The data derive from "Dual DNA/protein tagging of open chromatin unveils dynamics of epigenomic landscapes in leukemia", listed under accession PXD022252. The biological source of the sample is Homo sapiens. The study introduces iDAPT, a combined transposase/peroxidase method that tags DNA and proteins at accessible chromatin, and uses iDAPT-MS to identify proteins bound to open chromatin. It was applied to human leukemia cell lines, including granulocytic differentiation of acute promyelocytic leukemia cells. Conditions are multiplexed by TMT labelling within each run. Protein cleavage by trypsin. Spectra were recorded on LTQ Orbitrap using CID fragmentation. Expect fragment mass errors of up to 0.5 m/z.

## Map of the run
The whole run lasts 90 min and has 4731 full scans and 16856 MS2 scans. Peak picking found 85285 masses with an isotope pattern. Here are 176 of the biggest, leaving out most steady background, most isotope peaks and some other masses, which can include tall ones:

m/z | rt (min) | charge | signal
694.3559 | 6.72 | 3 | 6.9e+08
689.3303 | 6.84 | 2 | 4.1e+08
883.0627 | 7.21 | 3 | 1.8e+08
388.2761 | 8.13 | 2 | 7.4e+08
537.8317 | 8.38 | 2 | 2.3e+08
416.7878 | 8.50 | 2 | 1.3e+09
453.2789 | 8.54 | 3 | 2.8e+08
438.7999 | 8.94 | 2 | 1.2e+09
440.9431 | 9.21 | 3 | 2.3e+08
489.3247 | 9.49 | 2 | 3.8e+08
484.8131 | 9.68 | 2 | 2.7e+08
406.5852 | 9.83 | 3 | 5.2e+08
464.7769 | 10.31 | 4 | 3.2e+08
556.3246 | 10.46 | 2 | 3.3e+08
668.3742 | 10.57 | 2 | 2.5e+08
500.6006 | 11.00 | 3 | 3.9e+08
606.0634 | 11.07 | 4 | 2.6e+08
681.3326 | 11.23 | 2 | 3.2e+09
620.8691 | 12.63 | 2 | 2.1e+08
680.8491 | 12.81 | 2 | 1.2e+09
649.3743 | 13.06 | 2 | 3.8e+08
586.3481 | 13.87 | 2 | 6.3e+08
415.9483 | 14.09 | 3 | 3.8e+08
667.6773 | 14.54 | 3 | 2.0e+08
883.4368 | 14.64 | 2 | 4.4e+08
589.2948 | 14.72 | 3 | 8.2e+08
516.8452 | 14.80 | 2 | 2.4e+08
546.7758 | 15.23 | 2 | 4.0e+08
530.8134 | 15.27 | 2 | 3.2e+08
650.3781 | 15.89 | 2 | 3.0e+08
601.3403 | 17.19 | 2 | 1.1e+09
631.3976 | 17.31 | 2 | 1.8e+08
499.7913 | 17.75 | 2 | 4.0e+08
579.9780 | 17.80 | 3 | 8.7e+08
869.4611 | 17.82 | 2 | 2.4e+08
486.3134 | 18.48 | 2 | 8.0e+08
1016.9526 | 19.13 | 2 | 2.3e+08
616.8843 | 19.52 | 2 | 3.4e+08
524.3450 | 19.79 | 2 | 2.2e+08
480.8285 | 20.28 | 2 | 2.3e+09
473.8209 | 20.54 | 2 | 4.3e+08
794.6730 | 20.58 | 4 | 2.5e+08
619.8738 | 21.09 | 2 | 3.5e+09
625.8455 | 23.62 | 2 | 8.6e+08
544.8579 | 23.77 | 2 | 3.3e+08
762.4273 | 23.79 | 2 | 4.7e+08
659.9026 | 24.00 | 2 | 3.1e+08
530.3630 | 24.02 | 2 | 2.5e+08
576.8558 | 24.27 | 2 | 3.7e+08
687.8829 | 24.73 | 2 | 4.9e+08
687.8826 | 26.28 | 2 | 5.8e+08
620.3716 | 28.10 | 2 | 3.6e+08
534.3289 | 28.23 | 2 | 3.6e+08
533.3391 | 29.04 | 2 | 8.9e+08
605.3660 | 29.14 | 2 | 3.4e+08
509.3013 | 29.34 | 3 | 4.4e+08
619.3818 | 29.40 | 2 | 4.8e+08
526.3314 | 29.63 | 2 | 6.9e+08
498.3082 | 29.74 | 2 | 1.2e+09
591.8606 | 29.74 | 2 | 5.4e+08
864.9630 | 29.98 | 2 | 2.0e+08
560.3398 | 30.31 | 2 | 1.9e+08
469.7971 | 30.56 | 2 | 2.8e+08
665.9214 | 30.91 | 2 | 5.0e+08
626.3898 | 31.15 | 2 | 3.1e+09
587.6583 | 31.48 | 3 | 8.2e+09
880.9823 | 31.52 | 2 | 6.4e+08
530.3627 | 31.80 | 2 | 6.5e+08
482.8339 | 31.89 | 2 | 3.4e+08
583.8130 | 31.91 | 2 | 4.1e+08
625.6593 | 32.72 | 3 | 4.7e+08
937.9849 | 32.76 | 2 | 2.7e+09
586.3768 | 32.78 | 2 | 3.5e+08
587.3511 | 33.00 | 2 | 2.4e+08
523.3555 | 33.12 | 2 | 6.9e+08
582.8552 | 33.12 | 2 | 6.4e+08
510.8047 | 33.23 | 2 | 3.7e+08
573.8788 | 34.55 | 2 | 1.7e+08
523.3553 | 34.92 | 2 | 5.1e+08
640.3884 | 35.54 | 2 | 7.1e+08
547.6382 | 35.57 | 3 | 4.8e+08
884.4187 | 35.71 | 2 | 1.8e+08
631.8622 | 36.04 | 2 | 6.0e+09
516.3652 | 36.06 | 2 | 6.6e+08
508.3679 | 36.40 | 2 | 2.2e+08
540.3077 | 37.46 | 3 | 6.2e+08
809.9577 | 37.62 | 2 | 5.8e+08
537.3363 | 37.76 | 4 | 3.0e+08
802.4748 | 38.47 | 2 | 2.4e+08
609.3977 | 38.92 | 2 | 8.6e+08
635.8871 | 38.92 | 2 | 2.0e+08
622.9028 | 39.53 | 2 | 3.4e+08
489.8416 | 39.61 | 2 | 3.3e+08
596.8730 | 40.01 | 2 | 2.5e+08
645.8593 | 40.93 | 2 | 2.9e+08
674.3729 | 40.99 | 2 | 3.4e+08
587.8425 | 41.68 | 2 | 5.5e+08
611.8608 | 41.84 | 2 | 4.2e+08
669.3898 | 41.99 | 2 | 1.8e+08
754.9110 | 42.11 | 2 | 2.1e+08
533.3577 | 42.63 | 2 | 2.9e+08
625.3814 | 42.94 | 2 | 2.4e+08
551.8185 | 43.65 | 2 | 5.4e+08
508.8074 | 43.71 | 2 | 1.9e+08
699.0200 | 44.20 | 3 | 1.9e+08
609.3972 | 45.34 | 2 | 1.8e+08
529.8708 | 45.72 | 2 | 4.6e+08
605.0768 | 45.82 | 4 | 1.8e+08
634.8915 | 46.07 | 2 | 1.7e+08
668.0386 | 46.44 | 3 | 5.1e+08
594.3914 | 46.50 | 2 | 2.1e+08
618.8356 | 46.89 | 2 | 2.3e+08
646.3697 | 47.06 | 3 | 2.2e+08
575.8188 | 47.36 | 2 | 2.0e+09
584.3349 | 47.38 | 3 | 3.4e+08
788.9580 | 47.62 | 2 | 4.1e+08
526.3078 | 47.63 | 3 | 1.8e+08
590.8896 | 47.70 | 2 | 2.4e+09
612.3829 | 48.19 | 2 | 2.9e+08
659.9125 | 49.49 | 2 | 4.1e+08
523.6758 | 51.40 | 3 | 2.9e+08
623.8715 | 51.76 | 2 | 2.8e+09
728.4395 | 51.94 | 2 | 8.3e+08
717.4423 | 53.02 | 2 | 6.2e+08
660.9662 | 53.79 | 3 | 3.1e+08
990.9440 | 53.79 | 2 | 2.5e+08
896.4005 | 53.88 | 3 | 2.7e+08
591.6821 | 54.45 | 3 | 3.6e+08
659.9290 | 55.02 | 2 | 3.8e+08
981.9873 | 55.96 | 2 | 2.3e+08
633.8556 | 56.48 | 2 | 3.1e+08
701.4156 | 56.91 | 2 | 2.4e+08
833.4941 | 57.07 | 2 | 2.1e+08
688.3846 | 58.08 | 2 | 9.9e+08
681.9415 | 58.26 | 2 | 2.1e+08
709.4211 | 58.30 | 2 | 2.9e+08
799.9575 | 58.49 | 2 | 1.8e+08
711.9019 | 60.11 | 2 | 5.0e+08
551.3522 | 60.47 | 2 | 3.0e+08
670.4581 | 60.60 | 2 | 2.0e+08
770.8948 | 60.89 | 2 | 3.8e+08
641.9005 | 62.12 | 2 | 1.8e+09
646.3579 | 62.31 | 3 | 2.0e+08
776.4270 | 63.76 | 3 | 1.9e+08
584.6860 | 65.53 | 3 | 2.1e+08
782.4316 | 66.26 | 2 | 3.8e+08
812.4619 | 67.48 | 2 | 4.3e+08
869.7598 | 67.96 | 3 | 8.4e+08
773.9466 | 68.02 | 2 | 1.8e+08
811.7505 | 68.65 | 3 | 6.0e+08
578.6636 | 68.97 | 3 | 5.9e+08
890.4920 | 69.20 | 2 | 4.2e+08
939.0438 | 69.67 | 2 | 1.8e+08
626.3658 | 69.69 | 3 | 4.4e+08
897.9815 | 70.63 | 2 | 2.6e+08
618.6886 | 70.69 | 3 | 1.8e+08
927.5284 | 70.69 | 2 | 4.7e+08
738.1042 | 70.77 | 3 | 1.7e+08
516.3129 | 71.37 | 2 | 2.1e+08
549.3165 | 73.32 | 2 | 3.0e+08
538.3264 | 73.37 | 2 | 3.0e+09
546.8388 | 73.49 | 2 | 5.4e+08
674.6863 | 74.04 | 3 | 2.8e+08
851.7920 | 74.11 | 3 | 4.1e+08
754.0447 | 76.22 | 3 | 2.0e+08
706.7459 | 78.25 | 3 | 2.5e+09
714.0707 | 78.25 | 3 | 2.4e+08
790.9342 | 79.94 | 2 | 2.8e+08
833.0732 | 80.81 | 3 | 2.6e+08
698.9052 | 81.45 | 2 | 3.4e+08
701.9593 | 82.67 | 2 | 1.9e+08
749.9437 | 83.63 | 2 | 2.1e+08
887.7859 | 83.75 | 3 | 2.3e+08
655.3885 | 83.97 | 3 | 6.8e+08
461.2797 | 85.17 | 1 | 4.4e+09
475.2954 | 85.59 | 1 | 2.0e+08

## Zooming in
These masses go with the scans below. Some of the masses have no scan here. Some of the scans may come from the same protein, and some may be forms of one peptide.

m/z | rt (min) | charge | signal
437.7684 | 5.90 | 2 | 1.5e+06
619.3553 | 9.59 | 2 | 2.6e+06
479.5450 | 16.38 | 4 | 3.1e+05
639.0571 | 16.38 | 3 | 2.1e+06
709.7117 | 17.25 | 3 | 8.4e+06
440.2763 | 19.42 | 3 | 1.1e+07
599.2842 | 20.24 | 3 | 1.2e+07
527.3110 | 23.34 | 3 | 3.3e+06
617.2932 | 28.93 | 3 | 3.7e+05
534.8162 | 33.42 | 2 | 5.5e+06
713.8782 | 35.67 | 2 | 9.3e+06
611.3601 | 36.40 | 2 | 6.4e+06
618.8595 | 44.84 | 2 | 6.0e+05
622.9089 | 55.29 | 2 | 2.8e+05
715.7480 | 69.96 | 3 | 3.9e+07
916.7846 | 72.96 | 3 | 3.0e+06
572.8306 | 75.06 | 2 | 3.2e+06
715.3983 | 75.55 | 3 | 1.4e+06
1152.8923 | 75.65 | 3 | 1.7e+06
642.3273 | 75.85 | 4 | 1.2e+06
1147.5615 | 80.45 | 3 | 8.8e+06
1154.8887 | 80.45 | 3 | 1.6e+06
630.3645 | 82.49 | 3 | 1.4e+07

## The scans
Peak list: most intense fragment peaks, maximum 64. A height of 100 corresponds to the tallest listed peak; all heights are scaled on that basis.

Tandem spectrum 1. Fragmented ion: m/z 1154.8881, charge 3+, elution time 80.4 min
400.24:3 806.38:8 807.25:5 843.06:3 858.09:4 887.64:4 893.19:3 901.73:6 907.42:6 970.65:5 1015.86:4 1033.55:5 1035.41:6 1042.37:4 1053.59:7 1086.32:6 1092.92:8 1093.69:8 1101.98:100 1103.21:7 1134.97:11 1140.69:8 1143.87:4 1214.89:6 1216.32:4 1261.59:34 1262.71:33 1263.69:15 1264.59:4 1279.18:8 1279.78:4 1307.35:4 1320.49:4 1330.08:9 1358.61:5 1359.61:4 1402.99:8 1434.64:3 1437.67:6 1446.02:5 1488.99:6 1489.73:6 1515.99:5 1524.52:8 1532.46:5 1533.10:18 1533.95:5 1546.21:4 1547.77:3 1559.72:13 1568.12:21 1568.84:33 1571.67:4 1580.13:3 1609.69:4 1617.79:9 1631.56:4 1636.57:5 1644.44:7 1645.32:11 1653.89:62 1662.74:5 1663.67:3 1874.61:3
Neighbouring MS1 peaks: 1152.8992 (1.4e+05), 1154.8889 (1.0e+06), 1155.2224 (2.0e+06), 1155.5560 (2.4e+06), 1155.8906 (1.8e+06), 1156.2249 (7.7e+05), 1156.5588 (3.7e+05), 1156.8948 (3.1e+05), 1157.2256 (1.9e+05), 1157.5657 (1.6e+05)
Matches: {"[TMT6plex]-VASSSSGNNFLSGSPASPMGDILQTPQFQMR with a sodium ion in place of a proton (+21.982 Da) (unlocalised)": "40%"}
Protein: Nuclear mitotic apparatus protein 1 (NUMA1, Q14980), if the peptide is right
What each peak is: 1101.98 is b21++, 1261.59 is y10, 1262.71 is y10 isotope, 1568.12 is y30++, 1330.08 is y24++, 1524.52 is b14, 806.38 is y6, 1035.41 is y8, 907.42 is y7, 1532.46 is y29++, 807.25 is y6 isotope, 400.24 is b2

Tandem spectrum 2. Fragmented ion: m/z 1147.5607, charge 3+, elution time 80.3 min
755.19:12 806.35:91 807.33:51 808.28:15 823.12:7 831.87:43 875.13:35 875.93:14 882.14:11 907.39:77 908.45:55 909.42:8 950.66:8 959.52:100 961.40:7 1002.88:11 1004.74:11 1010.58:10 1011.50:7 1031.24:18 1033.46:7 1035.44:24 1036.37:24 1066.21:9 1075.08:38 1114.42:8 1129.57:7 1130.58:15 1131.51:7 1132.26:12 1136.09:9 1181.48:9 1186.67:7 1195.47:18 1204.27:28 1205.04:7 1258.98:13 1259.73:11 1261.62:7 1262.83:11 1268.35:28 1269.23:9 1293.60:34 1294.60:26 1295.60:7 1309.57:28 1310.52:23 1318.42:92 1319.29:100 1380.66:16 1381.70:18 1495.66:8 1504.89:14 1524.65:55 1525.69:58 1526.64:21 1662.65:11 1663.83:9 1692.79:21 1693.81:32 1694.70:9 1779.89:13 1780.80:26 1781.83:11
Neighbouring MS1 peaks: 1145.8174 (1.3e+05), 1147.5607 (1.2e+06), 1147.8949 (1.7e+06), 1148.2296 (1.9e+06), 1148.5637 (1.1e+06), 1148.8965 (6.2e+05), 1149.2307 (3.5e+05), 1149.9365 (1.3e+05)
Matches: {"[TMT6plex]-VASSSSGNNFLSGSPASPMGDILQTPQFQMR": "90%"}
Protein: Nuclear mitotic apparatus protein 1 (NUMA1, Q14980)
What each peak is: 1318.42 is b25++ or y24++, 806.35 is y6, 907.39 is y7, 1525.69 is b14 isotope, 908.45 is y7 isotope, 1524.65 is b14, 807.33 is y6 isotope, 831.87 is y14++, 875.13 is y15++, 1293.60 is b11, 1294.60 is b11 isotope, 1035.44 is y8, 1692.79 is b16, 1381.70 is y26-H2O++, 1031.24 is y19++, 1380.66 is b12, 1779.89 is b17, 1004.74 is b19++, 1002.88 is y18++, 1033.46 is b9

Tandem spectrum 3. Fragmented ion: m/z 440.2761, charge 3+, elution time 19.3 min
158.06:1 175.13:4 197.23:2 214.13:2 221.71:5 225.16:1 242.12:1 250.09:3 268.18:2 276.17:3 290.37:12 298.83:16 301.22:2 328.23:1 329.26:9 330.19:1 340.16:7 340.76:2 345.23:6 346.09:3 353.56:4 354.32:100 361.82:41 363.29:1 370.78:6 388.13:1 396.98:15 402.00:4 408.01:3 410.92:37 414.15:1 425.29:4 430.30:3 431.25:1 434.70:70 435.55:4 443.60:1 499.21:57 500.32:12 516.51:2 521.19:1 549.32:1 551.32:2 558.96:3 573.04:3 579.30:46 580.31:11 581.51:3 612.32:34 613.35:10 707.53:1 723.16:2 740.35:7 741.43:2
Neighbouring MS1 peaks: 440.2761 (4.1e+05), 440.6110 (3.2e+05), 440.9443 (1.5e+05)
Matches: {"[TMT6plex]-VIHQLGPGLR": "99%"}
Protein: Mitochondrial import receptor subunit TOM40 homolog (TOMM40, O96008)
What each peak is: 354.32 is b4++, 499.21 is y5, 579.30 is b3, 410.92 is b5++, 612.32 is y6, 290.37 is b3++, 500.32 is y5 isotope, 580.31 is b3 isotope, 613.35 is y6 isotope, 329.26 is b1, 740.35 is y7, 370.78 is y7++, 345.23 is y3, 175.13 is y1, 250.09 is y5++, 573.04 is b9++, 741.43 is y7 isotope

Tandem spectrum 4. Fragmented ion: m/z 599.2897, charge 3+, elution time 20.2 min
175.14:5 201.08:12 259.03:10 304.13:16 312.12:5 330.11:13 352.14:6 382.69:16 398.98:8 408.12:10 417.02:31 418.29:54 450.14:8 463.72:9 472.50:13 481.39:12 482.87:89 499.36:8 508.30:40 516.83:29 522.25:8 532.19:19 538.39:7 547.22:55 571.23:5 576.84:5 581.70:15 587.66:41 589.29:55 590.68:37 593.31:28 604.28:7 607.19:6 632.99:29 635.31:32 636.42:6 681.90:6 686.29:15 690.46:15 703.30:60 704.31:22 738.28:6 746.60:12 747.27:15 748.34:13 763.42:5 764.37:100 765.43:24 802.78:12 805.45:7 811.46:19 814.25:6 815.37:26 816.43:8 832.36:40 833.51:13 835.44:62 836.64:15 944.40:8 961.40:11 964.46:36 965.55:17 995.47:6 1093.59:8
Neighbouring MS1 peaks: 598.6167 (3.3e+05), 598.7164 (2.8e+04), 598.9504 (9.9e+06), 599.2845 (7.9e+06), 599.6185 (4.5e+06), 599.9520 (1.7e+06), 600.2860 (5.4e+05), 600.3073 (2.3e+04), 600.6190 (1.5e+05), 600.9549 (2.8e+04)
Matches: {"[TMT6plex]-EYLEAEENGDLER": "99%"}
Protein: Splicing factor ESS-2 homolog (ESS2, Q96DF8)
What each peak is: 764.37 is b4, 482.87 is b6++, 835.44 is b5, 703.30 is y6, 547.22 is b7++, 589.29 is y5, 418.29 is b5++, 832.36 is y7, 964.46 is b6, 635.31 is b3, 417.02 is y7++ or y3, 632.99 is b9++, 516.83 is y9++, 593.31 is precursor-H2O+++, 815.37 is y7-NH3, 765.43 is b4 isotope, 704.31 is y6 isotope, 811.46 is b12++, 532.19 is y4, 965.55 is b6 isotope, 382.69 is b4++, 304.13 is y2, 686.29 is y6-NH3, 690.46 is b10++, 581.70 is y10++, 833.51 is y7 isotope, 481.39 is y8++, 961.40 is y8, 522.25 is b2, 944.40 is y8-NH3, 1093.59 is b7, 816.43 is y7-NH3 isotope, 604.28 is b8++, 538.39 is b7-H2O++, 636.42 is b3 isotope, 352.14 is y6++, 814.25 is y7-H2O, 571.23 is y5-H2O, 175.14 is y1

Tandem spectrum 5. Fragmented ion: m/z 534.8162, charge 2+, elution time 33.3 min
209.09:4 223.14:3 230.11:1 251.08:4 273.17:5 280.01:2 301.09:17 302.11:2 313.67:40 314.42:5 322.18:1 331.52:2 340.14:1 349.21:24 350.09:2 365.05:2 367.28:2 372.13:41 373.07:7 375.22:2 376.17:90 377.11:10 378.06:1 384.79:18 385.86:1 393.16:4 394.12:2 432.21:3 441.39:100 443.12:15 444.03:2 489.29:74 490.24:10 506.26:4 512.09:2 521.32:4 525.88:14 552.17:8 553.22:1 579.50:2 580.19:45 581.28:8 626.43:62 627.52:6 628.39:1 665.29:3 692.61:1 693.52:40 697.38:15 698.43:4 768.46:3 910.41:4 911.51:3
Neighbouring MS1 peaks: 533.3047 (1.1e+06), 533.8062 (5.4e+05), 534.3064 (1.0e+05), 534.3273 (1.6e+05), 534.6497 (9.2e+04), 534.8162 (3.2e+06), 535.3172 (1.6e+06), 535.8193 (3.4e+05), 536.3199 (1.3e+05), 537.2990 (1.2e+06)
Matches: not identified

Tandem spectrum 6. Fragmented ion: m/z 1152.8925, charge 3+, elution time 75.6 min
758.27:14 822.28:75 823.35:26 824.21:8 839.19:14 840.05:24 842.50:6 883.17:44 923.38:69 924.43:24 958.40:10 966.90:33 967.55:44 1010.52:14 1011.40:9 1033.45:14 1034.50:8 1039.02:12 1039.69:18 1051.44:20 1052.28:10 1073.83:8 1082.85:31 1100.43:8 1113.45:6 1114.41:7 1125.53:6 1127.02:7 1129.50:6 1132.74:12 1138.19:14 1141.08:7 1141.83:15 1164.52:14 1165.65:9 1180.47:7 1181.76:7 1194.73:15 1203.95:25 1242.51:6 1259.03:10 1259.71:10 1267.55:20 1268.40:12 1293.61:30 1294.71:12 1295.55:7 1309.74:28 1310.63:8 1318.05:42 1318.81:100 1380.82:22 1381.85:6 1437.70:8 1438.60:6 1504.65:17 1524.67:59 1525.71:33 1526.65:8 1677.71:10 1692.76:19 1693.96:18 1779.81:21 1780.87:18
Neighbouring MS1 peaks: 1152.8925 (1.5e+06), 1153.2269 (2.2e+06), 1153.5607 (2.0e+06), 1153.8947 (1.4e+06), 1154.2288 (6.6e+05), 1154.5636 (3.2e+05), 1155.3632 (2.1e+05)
Relative to scan 2, this peptide measures about 16.00 Da heavier. Recurring here: that scan's b11, b14, b16 and b17. Moved by the same mass, divided by the ion's charge: that scan's y6 to 822.28, y7 to 923.38, y8 to 1051.44, y15++ to 883.17, y18++ to 1010.52.
Matches: {"[TMT6plex]-VASSSSGNNFLSGSPASPMGDILQTPQFQM[Oxidation]R": "90%"}
Protein: Nuclear mitotic apparatus protein 1 (NUMA1, Q14980)
What each peak is: 822.28 is y6, 923.38 is y7, 1524.67 is b14, 883.17 is y15++, 1318.05 is b25++, 1525.71 is b14 isotope, 966.90 is y17++, 1082.85 is y20++, 1293.61 is b11, 823.35 is y6 isotope, 924.43 is y7 isotope, 1779.81 is b17, 1051.44 is y8, 1267.55 is b24++, 1692.76 is b16, 1780.87 is b17 isotope, 1504.65 is b28++, 1194.73 is b23-H2O++, 1164.52 is y9, 1033.45 is b9 or y8-H2O, 1010.52 is y18++, 1138.19 is b22-H2O++, 1039.02 is y19++, 1294.71 is b11 isotope, 1052.28 is y8 isotope, 1677.71 is y14, 1165.65 is y9 isotope, 1437.70 is b13, 1180.47 is b10, 1438.60 is b13 isotope

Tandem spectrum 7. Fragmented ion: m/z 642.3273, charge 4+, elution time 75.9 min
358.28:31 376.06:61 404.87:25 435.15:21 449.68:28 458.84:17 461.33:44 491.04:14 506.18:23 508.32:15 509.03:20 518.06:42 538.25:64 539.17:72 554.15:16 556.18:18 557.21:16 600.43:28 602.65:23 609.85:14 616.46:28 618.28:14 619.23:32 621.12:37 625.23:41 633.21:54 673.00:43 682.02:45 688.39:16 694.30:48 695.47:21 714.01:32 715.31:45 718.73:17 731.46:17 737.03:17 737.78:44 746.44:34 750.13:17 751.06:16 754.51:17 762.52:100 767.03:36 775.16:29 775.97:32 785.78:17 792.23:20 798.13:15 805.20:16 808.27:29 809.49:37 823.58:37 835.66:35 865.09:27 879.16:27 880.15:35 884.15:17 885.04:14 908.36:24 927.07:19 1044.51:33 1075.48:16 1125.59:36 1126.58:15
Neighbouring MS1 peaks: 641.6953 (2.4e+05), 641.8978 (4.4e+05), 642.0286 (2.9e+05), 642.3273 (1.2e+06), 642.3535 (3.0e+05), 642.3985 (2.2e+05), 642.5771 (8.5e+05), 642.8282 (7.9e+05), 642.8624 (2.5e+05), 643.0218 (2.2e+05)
Matches: {"[TMT6plex]-SNTYILINTLEPVEEDAEMR": "99%"}
Protein: Non-structural maintenance of chromosomes element 3 homolog (NSMCE3, Q96MG7)
What each peak is: 682.02 is b10++, 673.00 is b10-H2O++, 621.12 is y5, 823.58 is y14++, 1125.59 is y19++, 767.03 is y13++, 835.66 is b13-H2O++, 880.15 is y15++, 746.44 is b11++, 808.27 is b5, 879.16 is y7, 602.65 is y10++, 506.18 is y4, 435.15 is y3, 750.13 is y6, 1075.48 is y9

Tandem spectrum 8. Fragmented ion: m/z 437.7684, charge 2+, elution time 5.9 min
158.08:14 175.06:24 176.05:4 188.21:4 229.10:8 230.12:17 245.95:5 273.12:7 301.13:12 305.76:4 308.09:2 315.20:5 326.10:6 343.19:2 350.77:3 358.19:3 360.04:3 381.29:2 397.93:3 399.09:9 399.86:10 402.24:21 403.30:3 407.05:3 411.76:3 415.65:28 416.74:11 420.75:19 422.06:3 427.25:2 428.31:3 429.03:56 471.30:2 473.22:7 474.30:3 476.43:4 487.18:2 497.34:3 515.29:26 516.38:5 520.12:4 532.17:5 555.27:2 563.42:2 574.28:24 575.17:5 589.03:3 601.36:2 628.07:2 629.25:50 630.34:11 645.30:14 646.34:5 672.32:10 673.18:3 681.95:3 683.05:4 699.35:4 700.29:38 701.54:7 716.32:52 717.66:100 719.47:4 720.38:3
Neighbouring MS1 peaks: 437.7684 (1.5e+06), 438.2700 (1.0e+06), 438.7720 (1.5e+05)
Matches: {"[TMT6plex]-AGASLAR": "70%"}
Protein: MAP7 domain-containing protein 1 (MAP7D1, Q3KQU3), if the peptide is right
What each peak is: 629.25 is b5, 700.29 is b6, 574.28 is y6, 175.06 is y1, 158.08 is y1-NH3, 301.13 is b1, 630.34 is b5 isotope, 672.32 is a6, 273.12 is a1, 575.17 is y6 isotope, 358.19 is b2

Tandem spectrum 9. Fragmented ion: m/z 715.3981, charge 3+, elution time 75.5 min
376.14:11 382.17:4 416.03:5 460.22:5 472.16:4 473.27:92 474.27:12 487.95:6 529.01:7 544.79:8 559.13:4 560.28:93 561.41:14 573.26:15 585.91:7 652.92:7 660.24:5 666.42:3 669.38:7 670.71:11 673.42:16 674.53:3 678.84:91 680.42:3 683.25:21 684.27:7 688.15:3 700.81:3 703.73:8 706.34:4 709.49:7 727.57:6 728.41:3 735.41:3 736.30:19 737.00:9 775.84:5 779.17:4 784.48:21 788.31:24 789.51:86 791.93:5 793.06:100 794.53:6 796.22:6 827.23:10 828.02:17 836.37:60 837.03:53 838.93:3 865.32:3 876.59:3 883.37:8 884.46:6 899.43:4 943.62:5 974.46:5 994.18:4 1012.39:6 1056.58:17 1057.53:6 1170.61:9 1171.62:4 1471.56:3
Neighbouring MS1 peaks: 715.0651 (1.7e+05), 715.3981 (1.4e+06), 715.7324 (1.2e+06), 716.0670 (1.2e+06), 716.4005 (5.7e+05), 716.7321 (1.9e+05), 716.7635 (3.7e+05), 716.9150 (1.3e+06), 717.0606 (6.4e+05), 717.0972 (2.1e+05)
Matches: {"[TMT6plex]-MVISEPGLNWDISPK[TMT6plex]": "99%"}
Protein: Little elongation complex subunit 2 (ICE2, Q659A1)
What each peak is: 793.06 is b12++, 560.28 is y3, 473.27 is y2, 678.84 is b10++ or y10++, 789.51 is b5, 836.37 is b13++, 788.31 is y5, 736.30 is b11++, 1056.58 is b8, 673.42 is y4, 573.26 is b3, 561.41 is y3 isotope, 474.27 is y2 isotope, 376.14 is y1, 1170.61 is b9, 544.79 is y7++, 585.91 is b9++, 1057.53 is b8 isotope, 974.46 is y6, 460.22 is b2, 660.24 is b4, 472.16 is b7++, 1171.62 is b9 isotope, 1471.56 is b11, 674.53 is y4 isotope

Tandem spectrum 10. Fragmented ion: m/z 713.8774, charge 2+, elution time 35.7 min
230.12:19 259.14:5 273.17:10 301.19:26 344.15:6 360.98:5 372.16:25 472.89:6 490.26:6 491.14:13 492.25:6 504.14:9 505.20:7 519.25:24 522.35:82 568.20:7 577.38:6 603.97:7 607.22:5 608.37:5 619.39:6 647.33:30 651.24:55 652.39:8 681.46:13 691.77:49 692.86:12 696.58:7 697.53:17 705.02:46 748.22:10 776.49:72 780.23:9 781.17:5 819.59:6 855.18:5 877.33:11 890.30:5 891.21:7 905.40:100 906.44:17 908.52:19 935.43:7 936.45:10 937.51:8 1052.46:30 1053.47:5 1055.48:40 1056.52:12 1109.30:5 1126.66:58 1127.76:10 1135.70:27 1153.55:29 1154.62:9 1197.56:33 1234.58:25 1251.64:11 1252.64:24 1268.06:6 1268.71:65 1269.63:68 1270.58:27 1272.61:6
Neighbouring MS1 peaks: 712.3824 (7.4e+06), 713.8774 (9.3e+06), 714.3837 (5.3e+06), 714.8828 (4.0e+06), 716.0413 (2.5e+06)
Matches: {"[TMT6plex]-AAFQEEFTVR": "99%"}
Protein: RNA-binding protein FXR2 (FXR2, P51116)
What each peak is: 905.40 is b6, 522.35 is y4, 776.49 is b5, 1126.66 is y9, 651.24 is y5, 705.02 is precursor-H2O++, 1055.48 is y8, 647.33 is b4, 1052.46 is b7, 1153.55 is b8, 301.19 is b1, 372.16 is b2, 1234.58 is b9-H2O, 519.25 is b3, 1252.64 is b9, 908.52 is y7, 906.44 is b6 isotope, 1056.52 is y8 isotope, 1127.76 is y9 isotope, 273.17 is a1, 780.23 is y6, 1154.62 is b8 isotope, 652.39 is y5 isotope, 344.15 is a2, 619.39 is a4, 1053.47 is b7 isotope, 781.17 is y6 isotope

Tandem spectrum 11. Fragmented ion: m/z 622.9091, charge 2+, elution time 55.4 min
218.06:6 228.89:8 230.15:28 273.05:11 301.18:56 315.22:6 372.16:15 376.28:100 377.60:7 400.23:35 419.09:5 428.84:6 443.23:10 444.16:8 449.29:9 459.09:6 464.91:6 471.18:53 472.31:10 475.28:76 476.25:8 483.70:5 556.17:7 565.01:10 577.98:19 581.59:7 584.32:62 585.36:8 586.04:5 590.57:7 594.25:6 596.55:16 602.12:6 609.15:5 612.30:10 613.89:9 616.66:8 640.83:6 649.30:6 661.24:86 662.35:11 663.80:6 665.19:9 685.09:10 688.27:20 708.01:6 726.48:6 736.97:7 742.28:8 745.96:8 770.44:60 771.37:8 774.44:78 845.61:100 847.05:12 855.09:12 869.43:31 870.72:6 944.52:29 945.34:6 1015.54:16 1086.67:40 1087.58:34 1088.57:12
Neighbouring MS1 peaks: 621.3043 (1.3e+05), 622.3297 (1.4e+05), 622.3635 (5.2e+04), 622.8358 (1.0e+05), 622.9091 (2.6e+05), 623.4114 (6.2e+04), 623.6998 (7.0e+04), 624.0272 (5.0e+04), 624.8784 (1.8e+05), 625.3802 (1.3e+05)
Matches: {"[TMT6plex]-AVALWVK[TMT6plex]": "99%"}
Protein: General transcription factor IIH subunit 4 (GTF2H4, Q92759)
What each peak is: 845.61 is y5, 376.28 is y1, 661.24 is y3, 774.44 is y4, 475.28 is y2, 584.32 is b4, 770.44 is b5, 301.18 is b1, 471.18 is b3, 400.23 is b2, 869.43 is b6, 944.52 is y6, 372.16 is a2, 273.05 is a1, 662.35 is y3 isotope, 443.23 is a3, 472.31 is b3 isotope, 613.89 is precursor-H2O++, 476.25 is y2 isotope, 585.36 is b4 isotope, 771.37 is b5 isotope, 945.34 is y6 isotope

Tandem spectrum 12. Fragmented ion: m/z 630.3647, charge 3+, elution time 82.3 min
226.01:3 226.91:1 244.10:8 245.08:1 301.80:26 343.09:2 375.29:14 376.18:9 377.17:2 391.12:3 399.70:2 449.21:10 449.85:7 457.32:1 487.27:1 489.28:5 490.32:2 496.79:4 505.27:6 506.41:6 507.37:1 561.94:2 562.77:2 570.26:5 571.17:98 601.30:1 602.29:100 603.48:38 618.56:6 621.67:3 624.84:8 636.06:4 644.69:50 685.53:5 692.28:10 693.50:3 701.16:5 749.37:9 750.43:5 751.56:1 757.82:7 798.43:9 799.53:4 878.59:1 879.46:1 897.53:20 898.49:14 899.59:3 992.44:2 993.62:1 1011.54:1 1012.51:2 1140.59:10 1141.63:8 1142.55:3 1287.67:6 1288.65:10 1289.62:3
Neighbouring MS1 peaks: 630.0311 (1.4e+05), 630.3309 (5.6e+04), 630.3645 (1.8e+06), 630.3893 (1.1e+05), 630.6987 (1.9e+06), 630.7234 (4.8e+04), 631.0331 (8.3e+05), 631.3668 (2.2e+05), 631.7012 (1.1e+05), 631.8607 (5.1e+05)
Matches: {"[TMT6plex]-NILDLVNEFPEK[TMT6plex]": "99%"}
Protein: Oxidoreductase NAD-binding domain-containing protein 1 (OXNAD1, Q96HP4)
What each peak is: 602.29 is y3, 571.17 is b8++, 644.69 is b9++, 603.48 is y3 isotope, 301.80 is y3++, 897.53 is b6, 898.49 is b6 isotope, 375.29 is y4++, 449.21 is b6++, 1140.59 is b8, 798.43 is b5, 376.18 is y1, 749.37 is y4, 1141.63 is b8 isotope, 506.41 is b7++, 1287.67 is b9, 505.27 is y2, 750.43 is y4 isotope, 570.26 is b3, 496.79 is y6++, 799.53 is b5 isotope, 561.94 is b8-H2O++, 377.17 is y1 isotope, 992.44 is y6, 1011.54 is b7

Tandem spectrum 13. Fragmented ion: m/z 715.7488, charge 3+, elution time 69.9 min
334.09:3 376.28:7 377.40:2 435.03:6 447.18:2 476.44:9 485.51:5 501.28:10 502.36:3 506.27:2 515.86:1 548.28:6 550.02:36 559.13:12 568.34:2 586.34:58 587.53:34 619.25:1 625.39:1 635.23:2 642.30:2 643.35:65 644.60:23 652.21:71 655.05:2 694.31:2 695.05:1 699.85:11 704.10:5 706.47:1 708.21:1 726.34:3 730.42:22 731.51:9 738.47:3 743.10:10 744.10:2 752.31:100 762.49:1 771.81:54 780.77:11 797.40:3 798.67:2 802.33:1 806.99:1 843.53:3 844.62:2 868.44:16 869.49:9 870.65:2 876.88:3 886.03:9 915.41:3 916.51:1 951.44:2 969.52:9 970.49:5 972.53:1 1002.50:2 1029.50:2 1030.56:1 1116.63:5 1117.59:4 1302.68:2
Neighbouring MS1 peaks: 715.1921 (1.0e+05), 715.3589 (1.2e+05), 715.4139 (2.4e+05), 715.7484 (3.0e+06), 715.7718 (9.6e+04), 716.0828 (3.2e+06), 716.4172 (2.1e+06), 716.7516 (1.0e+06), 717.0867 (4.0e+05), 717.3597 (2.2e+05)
Matches: {"[TMT6plex]-ASLPQAATFGELSGPLK[TMT6plex]": "99%"}
Protein: Genetic suppressor element 1 (GSE1, Q14687)
What each peak is: 752.31 is b13++, 652.21 is b11++, 643.35 is y4, 586.34 is y3, 550.02 is b9-H2O++, 730.42 is y5, 868.44 is b7, 559.13 is b9++, 780.77 is b14++, 699.85 is b12-H2O++ or b12-NH3++, 501.28 is b3, 743.10 is b13-H2O++, 731.51 is y5 isotope, 476.44 is b8-H2O++, 969.52 is b8, 869.49 is b7 isotope, 376.28 is y1, 970.49 is b8 isotope, 1116.63 is b9, 485.51 is b8++, 1117.59 is b9 isotope, 797.40 is b6, 843.53 is y6, 502.36 is b3 isotope, 726.34 is b5, 1029.50 is y8, 377.40 is y1 isotope, 1302.68 is b11, 844.62 is y6 isotope, 1030.56 is y8 isotope

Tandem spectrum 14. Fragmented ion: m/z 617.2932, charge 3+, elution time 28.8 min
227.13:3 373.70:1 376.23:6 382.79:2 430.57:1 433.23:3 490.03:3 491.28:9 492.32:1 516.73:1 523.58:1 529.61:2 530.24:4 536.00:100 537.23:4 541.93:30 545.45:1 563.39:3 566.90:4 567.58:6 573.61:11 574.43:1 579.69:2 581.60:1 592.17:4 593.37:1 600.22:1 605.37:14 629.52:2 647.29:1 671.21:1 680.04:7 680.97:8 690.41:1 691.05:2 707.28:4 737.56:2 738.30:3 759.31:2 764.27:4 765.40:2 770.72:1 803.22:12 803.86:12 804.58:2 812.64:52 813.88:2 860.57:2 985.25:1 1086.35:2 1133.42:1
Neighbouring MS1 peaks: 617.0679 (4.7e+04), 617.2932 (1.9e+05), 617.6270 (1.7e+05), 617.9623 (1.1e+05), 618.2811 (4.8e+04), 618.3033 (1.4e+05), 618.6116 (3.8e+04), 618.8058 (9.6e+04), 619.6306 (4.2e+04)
Matches: {"[Acetyl]-ALPQSEDAMTGDTDK[TMT6plex]": "99%"}
Protein: a variant or close relative of Ankyrin-3 (ANK3, Q12955)
What each peak is: 812.64 is y13++, 803.22 is y13-H2O++, 491.28 is y2, 376.23 is y1, 707.28 is y4, 563.39 is b11-H2O++, 433.23 is y6++, 227.13 is b2, 492.32 is y2 isotope

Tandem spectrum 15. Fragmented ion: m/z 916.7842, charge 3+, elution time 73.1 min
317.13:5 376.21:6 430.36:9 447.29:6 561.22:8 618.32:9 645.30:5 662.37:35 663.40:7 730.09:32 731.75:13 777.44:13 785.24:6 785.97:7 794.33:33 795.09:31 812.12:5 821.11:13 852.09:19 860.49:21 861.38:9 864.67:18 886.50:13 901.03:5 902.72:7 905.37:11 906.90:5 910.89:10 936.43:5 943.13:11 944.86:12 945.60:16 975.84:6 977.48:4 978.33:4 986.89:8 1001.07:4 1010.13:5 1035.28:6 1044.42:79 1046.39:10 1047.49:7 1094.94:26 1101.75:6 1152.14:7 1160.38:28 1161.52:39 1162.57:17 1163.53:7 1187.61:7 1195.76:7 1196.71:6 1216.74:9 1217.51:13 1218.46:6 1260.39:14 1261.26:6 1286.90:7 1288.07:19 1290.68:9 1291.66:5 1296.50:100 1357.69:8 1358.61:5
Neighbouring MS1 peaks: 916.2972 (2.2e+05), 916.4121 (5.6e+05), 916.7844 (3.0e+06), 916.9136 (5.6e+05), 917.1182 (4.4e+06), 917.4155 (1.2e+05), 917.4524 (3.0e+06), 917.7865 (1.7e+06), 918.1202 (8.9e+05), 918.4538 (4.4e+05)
Matches: {"[TMT6plex]-SIMGLEGEDEGAISMLSDNTAK[TMT6plex] with a sodium ion in place of a proton (+21.982 Da) (unlocalised)": "90%"}
Protein: Sec1 family domain-containing protein 1 (SCFD1, Q8WVM8)
What each peak is: 1044.42 is b18++, 1161.52 is b9, 662.37 is y4, 794.33 is y13++, 1160.38 is y20++, 1094.94 is y19++, 860.49 is b6, 852.09 is y14++, 864.67 is y6, 1162.57 is b9 isotope, 821.11 is b14++, 886.50 is b15++, 777.44 is y5, 944.86 is y16++, 943.13 is b16++, 1046.39 is b8, 910.89 is precursor-H2O+++, 618.32 is b4, 1290.68 is y10-H2O, 430.36 is b2, 861.38 is b6 isotope, 1216.74 is y21++, 986.89 is b17++, 561.22 is b3, 663.40 is y4 isotope, 1047.49 is b8 isotope, 1195.76 is y9, 447.29 is y2, 376.21 is y1, 1196.71 is y9 isotope, 812.12 is b14-H2O++, 317.13 is b1, 645.30 is y4-NH3

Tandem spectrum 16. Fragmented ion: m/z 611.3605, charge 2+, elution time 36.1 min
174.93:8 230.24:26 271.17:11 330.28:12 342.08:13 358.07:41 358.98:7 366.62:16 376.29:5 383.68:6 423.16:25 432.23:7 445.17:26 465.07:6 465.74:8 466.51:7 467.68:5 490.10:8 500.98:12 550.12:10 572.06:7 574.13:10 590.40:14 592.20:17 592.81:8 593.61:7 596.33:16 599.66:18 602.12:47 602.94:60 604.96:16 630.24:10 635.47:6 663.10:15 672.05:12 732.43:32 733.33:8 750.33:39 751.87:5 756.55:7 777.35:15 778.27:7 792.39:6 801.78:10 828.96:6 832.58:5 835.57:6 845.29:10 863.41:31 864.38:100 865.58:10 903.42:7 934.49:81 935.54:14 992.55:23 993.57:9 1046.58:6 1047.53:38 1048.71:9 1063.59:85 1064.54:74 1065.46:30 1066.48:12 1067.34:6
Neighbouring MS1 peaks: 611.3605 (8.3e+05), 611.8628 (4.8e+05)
Matches: {"[TMT6plex]-QSFASLALR": "99%"}
Protein: Ankyrin-3 (ANK3, Q12955)
What each peak is: 864.38 is y8, 934.49 is b7, 602.12 is precursor-H2O++, 358.07 is b1, 750.33 is b5, 1047.53 is b8, 863.41 is b6, 445.17 is b2, 592.20 is b3, 777.35 is y7, 935.54 is b7 isotope, 342.08 is y3-NH3, 330.28 is a1, 271.17 is y2-NH3 or y5-H2O++, 574.13 is b3-H2O, 630.24 is y6, 845.29 is b6-H2O, 1048.71 is b8 isotope, 174.93 is y1, 358.98 is b1 isotope, 778.27 is y7 isotope

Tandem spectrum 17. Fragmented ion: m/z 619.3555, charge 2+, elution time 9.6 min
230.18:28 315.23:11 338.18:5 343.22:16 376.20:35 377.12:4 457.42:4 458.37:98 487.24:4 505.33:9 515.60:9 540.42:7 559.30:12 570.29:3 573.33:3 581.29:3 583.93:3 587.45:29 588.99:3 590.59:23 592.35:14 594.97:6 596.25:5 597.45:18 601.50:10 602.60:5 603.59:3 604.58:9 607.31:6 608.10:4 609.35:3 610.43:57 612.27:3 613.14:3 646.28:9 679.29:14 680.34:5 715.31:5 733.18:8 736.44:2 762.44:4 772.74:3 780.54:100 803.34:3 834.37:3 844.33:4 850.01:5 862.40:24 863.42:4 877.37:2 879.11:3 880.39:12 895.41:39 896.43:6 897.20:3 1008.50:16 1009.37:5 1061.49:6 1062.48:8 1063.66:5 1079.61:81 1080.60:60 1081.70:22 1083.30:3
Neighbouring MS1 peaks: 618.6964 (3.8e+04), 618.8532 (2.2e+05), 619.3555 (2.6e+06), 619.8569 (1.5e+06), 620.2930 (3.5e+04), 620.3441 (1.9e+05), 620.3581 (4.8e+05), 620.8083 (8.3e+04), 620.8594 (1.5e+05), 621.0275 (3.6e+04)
Matches: {"[TMT6plex]-LDTSSEK[TMT6plex]": "99%"}
Protein: Genetic suppressor element 1 (GSE1, Q14687) (or a close relative)
What each peak is: 780.54 is y5, 458.37 is b2, 610.43 is precursor-H2O++, 895.41 is y6, 376.20 is y1, 862.40 is b6, 343.22 is b1, 592.35 is y3, 679.29 is y4, 559.30 is b3, 315.23 is a1, 505.33 is y2, 646.28 is b4, 896.43 is y6 isotope, 680.34 is y4 isotope, 715.31 is b5-H2O, 762.44 is y5-H2O, 863.42 is b6 isotope, 377.12 is y1 isotope, 844.33 is b6-H2O, 487.24 is y2-H2O, 834.37 is a6, 877.37 is y6-H2O

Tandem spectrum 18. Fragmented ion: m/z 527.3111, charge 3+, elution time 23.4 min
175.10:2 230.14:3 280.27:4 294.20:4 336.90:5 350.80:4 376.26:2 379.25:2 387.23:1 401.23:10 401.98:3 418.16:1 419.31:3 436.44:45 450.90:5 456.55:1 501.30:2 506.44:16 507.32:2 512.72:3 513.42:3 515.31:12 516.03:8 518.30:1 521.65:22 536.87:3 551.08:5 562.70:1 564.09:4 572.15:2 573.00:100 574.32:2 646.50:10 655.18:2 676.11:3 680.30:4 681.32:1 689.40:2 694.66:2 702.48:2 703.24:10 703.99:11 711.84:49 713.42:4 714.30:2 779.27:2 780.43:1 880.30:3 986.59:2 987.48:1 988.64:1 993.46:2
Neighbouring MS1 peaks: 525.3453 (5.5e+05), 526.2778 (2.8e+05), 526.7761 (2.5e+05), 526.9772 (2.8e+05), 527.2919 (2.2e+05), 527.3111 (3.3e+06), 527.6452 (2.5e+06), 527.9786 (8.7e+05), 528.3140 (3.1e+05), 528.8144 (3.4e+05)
Matches: {"[TMT6plex]-K[TMT6plex]LTVEDFNR": "99%"}
Protein: TAF6-like RNA polymerase II p300/CBP-associated factor-associated factor 65 kDa subunit 6L (TAF6L, Q9Y6J9)
What each peak is: 573.00 is b6++, 436.44 is y3, 521.65 is precursor-H2O+++, 506.44 is b5-H2O++, 515.31 is b5++, 703.24 is b8++, 401.23 is b3++, 646.50 is b7++, 551.08 is y4, 450.90 is b4++, 294.20 is b1++, 350.80 is b2++, 680.30 is y5, 880.30 is y7, 993.46 is y8, 779.27 is y6, 175.10 is y1, 780.43 is y6 isotope, 681.32 is y5 isotope

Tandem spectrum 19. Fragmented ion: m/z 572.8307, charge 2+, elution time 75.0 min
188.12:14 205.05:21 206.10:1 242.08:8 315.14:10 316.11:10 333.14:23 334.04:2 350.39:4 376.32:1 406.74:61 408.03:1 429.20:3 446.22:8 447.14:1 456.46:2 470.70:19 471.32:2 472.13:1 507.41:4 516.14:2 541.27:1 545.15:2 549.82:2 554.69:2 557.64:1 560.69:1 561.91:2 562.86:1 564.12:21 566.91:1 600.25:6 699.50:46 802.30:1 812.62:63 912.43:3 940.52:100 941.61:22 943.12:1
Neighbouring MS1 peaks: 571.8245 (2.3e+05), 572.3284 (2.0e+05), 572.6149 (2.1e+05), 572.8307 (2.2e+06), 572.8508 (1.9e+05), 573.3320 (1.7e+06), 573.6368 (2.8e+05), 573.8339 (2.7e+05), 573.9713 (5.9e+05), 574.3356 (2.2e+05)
Matches: {"[TMT6plex]-LEQVLQW": "99%"}
Protein: Extended synaptotagmin-1 (ESYT1, Q9BSJ8)
What each peak is: 940.52 is b6, 812.62 is b5, 699.50 is b4, 333.14 is y2, 941.61 is b6 isotope, 564.12 is precursor-H2O++, 205.05 is y1, 188.12 is y1-NH3, 315.14 is y2-H2O or a1, 446.22 is y3, 600.25 is b3, 912.43 is a6, 429.20 is y3-NH3, 545.15 is y4, 447.14 is y3 isotope

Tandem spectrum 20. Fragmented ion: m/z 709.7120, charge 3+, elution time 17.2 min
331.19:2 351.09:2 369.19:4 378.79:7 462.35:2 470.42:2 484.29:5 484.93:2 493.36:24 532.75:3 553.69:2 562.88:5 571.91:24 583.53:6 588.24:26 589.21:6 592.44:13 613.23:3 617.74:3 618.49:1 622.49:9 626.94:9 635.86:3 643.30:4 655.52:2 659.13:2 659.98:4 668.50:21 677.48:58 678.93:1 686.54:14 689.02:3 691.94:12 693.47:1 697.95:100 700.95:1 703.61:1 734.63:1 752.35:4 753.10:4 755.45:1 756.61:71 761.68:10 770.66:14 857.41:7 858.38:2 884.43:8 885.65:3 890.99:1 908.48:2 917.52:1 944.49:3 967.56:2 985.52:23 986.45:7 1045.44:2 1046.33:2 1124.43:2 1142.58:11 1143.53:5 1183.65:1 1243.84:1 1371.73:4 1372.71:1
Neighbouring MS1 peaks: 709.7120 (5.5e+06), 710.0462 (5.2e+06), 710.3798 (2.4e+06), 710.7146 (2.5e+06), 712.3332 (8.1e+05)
Matches: {"[TMT6plex]-TPASGLQTPTSTPAPGSATR": "99%"}
Protein: Splicing factor ESS-2 homolog (ESS2, Q96DF8)
What each peak is: 756.61 is b6 or y8, 677.48 is b12-H2O++ or y14-H2O++, 588.24 is y6, 493.36 is b8++, 571.91 is y12++, 985.52 is b8, 770.66 is b14++, 686.54 is b12++ or y14++, 592.44 is b10++, 1142.58 is y12, 761.68 is b14-H2O++, 626.94 is b11-H2O++, 622.49 is y13++, 884.43 is b7, 986.45 is b8 isotope, 857.41 is y9, 583.53 is b10-H2O++, 589.21 is y6 isotope, 1143.53 is y12 isotope, 562.88 is y12-H2O++, 643.30 is b5, 944.49 is y10, 635.86 is b11++, 331.19 is b1, 858.38 is y9 isotope, 1183.65 is b10

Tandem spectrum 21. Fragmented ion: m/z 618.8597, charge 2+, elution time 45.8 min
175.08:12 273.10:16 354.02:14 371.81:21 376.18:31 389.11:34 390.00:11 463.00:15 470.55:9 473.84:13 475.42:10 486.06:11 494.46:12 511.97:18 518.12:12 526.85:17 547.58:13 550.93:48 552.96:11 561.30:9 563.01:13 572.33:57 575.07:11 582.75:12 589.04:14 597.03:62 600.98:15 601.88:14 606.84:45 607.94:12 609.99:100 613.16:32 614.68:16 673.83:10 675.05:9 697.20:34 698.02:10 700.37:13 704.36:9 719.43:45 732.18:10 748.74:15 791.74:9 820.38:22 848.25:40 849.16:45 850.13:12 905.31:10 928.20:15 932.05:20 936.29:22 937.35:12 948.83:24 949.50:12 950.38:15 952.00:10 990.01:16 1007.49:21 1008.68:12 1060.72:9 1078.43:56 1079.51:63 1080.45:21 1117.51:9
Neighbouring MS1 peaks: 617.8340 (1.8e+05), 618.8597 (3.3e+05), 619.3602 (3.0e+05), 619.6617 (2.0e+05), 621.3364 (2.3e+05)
Matches: {"[TMT6plex]-ASALFETIR": "99%"}
Protein: Tetratricopeptide repeat protein 28 (TTC28, Q96AY4)
What each peak is: 609.99 is precursor-H2O++, 572.33 is b4, 719.43 is b5, 849.16 is y7, 848.25 is b6, 389.11 is y3, 936.29 is y8, 273.10 is a1, 949.50 is b7, 850.13 is y7 isotope, 937.35 is y8 isotope, 518.12 is y4, 175.08 is y1, 390.00 is y3 isotope

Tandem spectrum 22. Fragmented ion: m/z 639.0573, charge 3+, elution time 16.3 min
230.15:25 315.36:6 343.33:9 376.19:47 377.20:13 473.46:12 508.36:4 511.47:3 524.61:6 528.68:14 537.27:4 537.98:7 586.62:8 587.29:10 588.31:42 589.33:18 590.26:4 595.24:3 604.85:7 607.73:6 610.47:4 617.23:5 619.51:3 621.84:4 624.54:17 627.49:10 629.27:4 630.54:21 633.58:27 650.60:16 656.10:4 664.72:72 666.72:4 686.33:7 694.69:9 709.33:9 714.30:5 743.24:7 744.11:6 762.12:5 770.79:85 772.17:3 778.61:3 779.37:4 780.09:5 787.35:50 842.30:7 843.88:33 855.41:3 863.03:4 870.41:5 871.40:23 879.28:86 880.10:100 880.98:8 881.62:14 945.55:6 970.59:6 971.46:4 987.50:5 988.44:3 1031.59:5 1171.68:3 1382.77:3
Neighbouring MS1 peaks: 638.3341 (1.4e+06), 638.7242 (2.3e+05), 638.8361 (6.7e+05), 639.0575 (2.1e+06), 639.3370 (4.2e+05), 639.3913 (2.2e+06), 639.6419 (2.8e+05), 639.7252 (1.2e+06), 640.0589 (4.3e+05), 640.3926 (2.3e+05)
Matches: {"[TMT6plex]-IGQTNVQK[TMT6plex]PDK[TMT6plex]": "99%"}
Protein: Oxysterol-binding protein-related protein 6 (OSBPL6, Q9BZF3)
What each peak is: 770.79 is b10++, 664.72 is b8++, 787.35 is y10++, 376.19 is y1, 588.31 is y3, 589.33 is y3 isotope, 377.20 is y1 isotope, 473.46 is y4++ or y2-H2O, 587.29 is y6++, 343.33 is b1, 694.69 is y8++, 743.24 is b5, 970.59 is b7, 945.55 is y4, 971.46 is b7 isotope, 537.27 is y5++, 629.27 is b4

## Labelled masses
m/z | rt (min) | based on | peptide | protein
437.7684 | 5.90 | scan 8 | [TMT6plex]-AGASLAR (uncertain) | MAP7D1, if the peptide is right
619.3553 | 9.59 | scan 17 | [TMT6plex]-LDTSSEK[TMT6plex] | GSE1 (or a close relative)
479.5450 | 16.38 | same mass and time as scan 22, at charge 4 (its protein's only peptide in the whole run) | [TMT6plex]-IGQTNVQK[TMT6plex]PDK[TMT6plex] | OSBPL6 (rests on one peptide)
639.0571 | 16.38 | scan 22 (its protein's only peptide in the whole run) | [TMT6plex]-IGQTNVQK[TMT6plex]PDK[TMT6plex] | OSBPL6 (rests on one peptide)
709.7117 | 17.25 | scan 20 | [TMT6plex]-TPASGLQTPTSTPAPGSATR | ESS2
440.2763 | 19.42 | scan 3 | [TMT6plex]-VIHQLGPGLR | TOMM40
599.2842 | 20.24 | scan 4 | [TMT6plex]-EYLEAEENGDLER | ESS2
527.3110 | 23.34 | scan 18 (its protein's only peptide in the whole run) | [TMT6plex]-K[TMT6plex]LTVEDFNR | TAF6L (rests on one peptide)
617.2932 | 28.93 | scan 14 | [Acetyl]-ALPQSEDAMTGDTDK[TMT6plex] | a variant or close relative of ANK3
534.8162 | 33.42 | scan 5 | no label | -
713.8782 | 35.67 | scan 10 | [TMT6plex]-AAFQEEFTVR | FXR2
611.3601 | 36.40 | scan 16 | [TMT6plex]-QSFASLALR | ANK3
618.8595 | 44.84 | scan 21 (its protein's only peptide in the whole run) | [TMT6plex]-ASALFETIR | TTC28 (rests on one peptide)
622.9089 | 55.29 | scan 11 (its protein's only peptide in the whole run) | [TMT6plex]-AVALWVK[TMT6plex] | GTF2H4 (rests on one peptide)
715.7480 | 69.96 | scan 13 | [TMT6plex]-ASLPQAATFGELSGPLK[TMT6plex] | GSE1
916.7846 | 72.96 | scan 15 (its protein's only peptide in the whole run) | [TMT6plex]-SIMGLEGEDEGAISMLSDNTAK[TMT6plex] with a sodium ion in place of a proton (+21.982 Da) (unlocalised) | SCFD1 (rests on one peptide)
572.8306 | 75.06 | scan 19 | [TMT6plex]-LEQVLQW | ESYT1
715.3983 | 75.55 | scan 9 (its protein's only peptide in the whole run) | [TMT6plex]-MVISEPGLNWDISPK[TMT6plex] | ICE2 (rests on one peptide)
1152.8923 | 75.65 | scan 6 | [TMT6plex]-VASSSSGNNFLSGSPASPMGDILQTPQFQM[Oxidation]R | NUMA1
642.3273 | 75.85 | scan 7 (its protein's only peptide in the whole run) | [TMT6plex]-SNTYILINTLEPVEEDAEMR | NSMCE3 (rests on one peptide)
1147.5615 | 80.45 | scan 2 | [TMT6plex]-VASSSSGNNFLSGSPASPMGDILQTPQFQMR | NUMA1
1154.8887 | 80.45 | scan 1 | [TMT6plex]-VASSSSGNNFLSGSPASPMGDILQTPQFQMR + a sodium ion in place of a proton (+21.982 Da) (site open) (only a guess) | NUMA1, if the peptide is right
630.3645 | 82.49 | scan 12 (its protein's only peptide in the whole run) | [TMT6plex]-NILDLVNEFPEK[TMT6plex] | OXNAD1 (rests on one peptide)

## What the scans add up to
- Scans 4 and 20: 2 peptides of Splicing factor ESS-2 homolog (ESS2, Q96DF8). These scans cover residues 67-79 and 430-449 of its 476 residues.
- Scans 13 and 17: 2 peptides of Genetic suppressor element 1 (GSE1, Q14687). These scans cover residues 691-707 and 786-792 of its 1217 residues. 1 of the peptides could also come from a close relative.
- Scans 14 and 16: 2 peptides of Ankyrin-3 (ANK3, Q12955) or of its close relatives.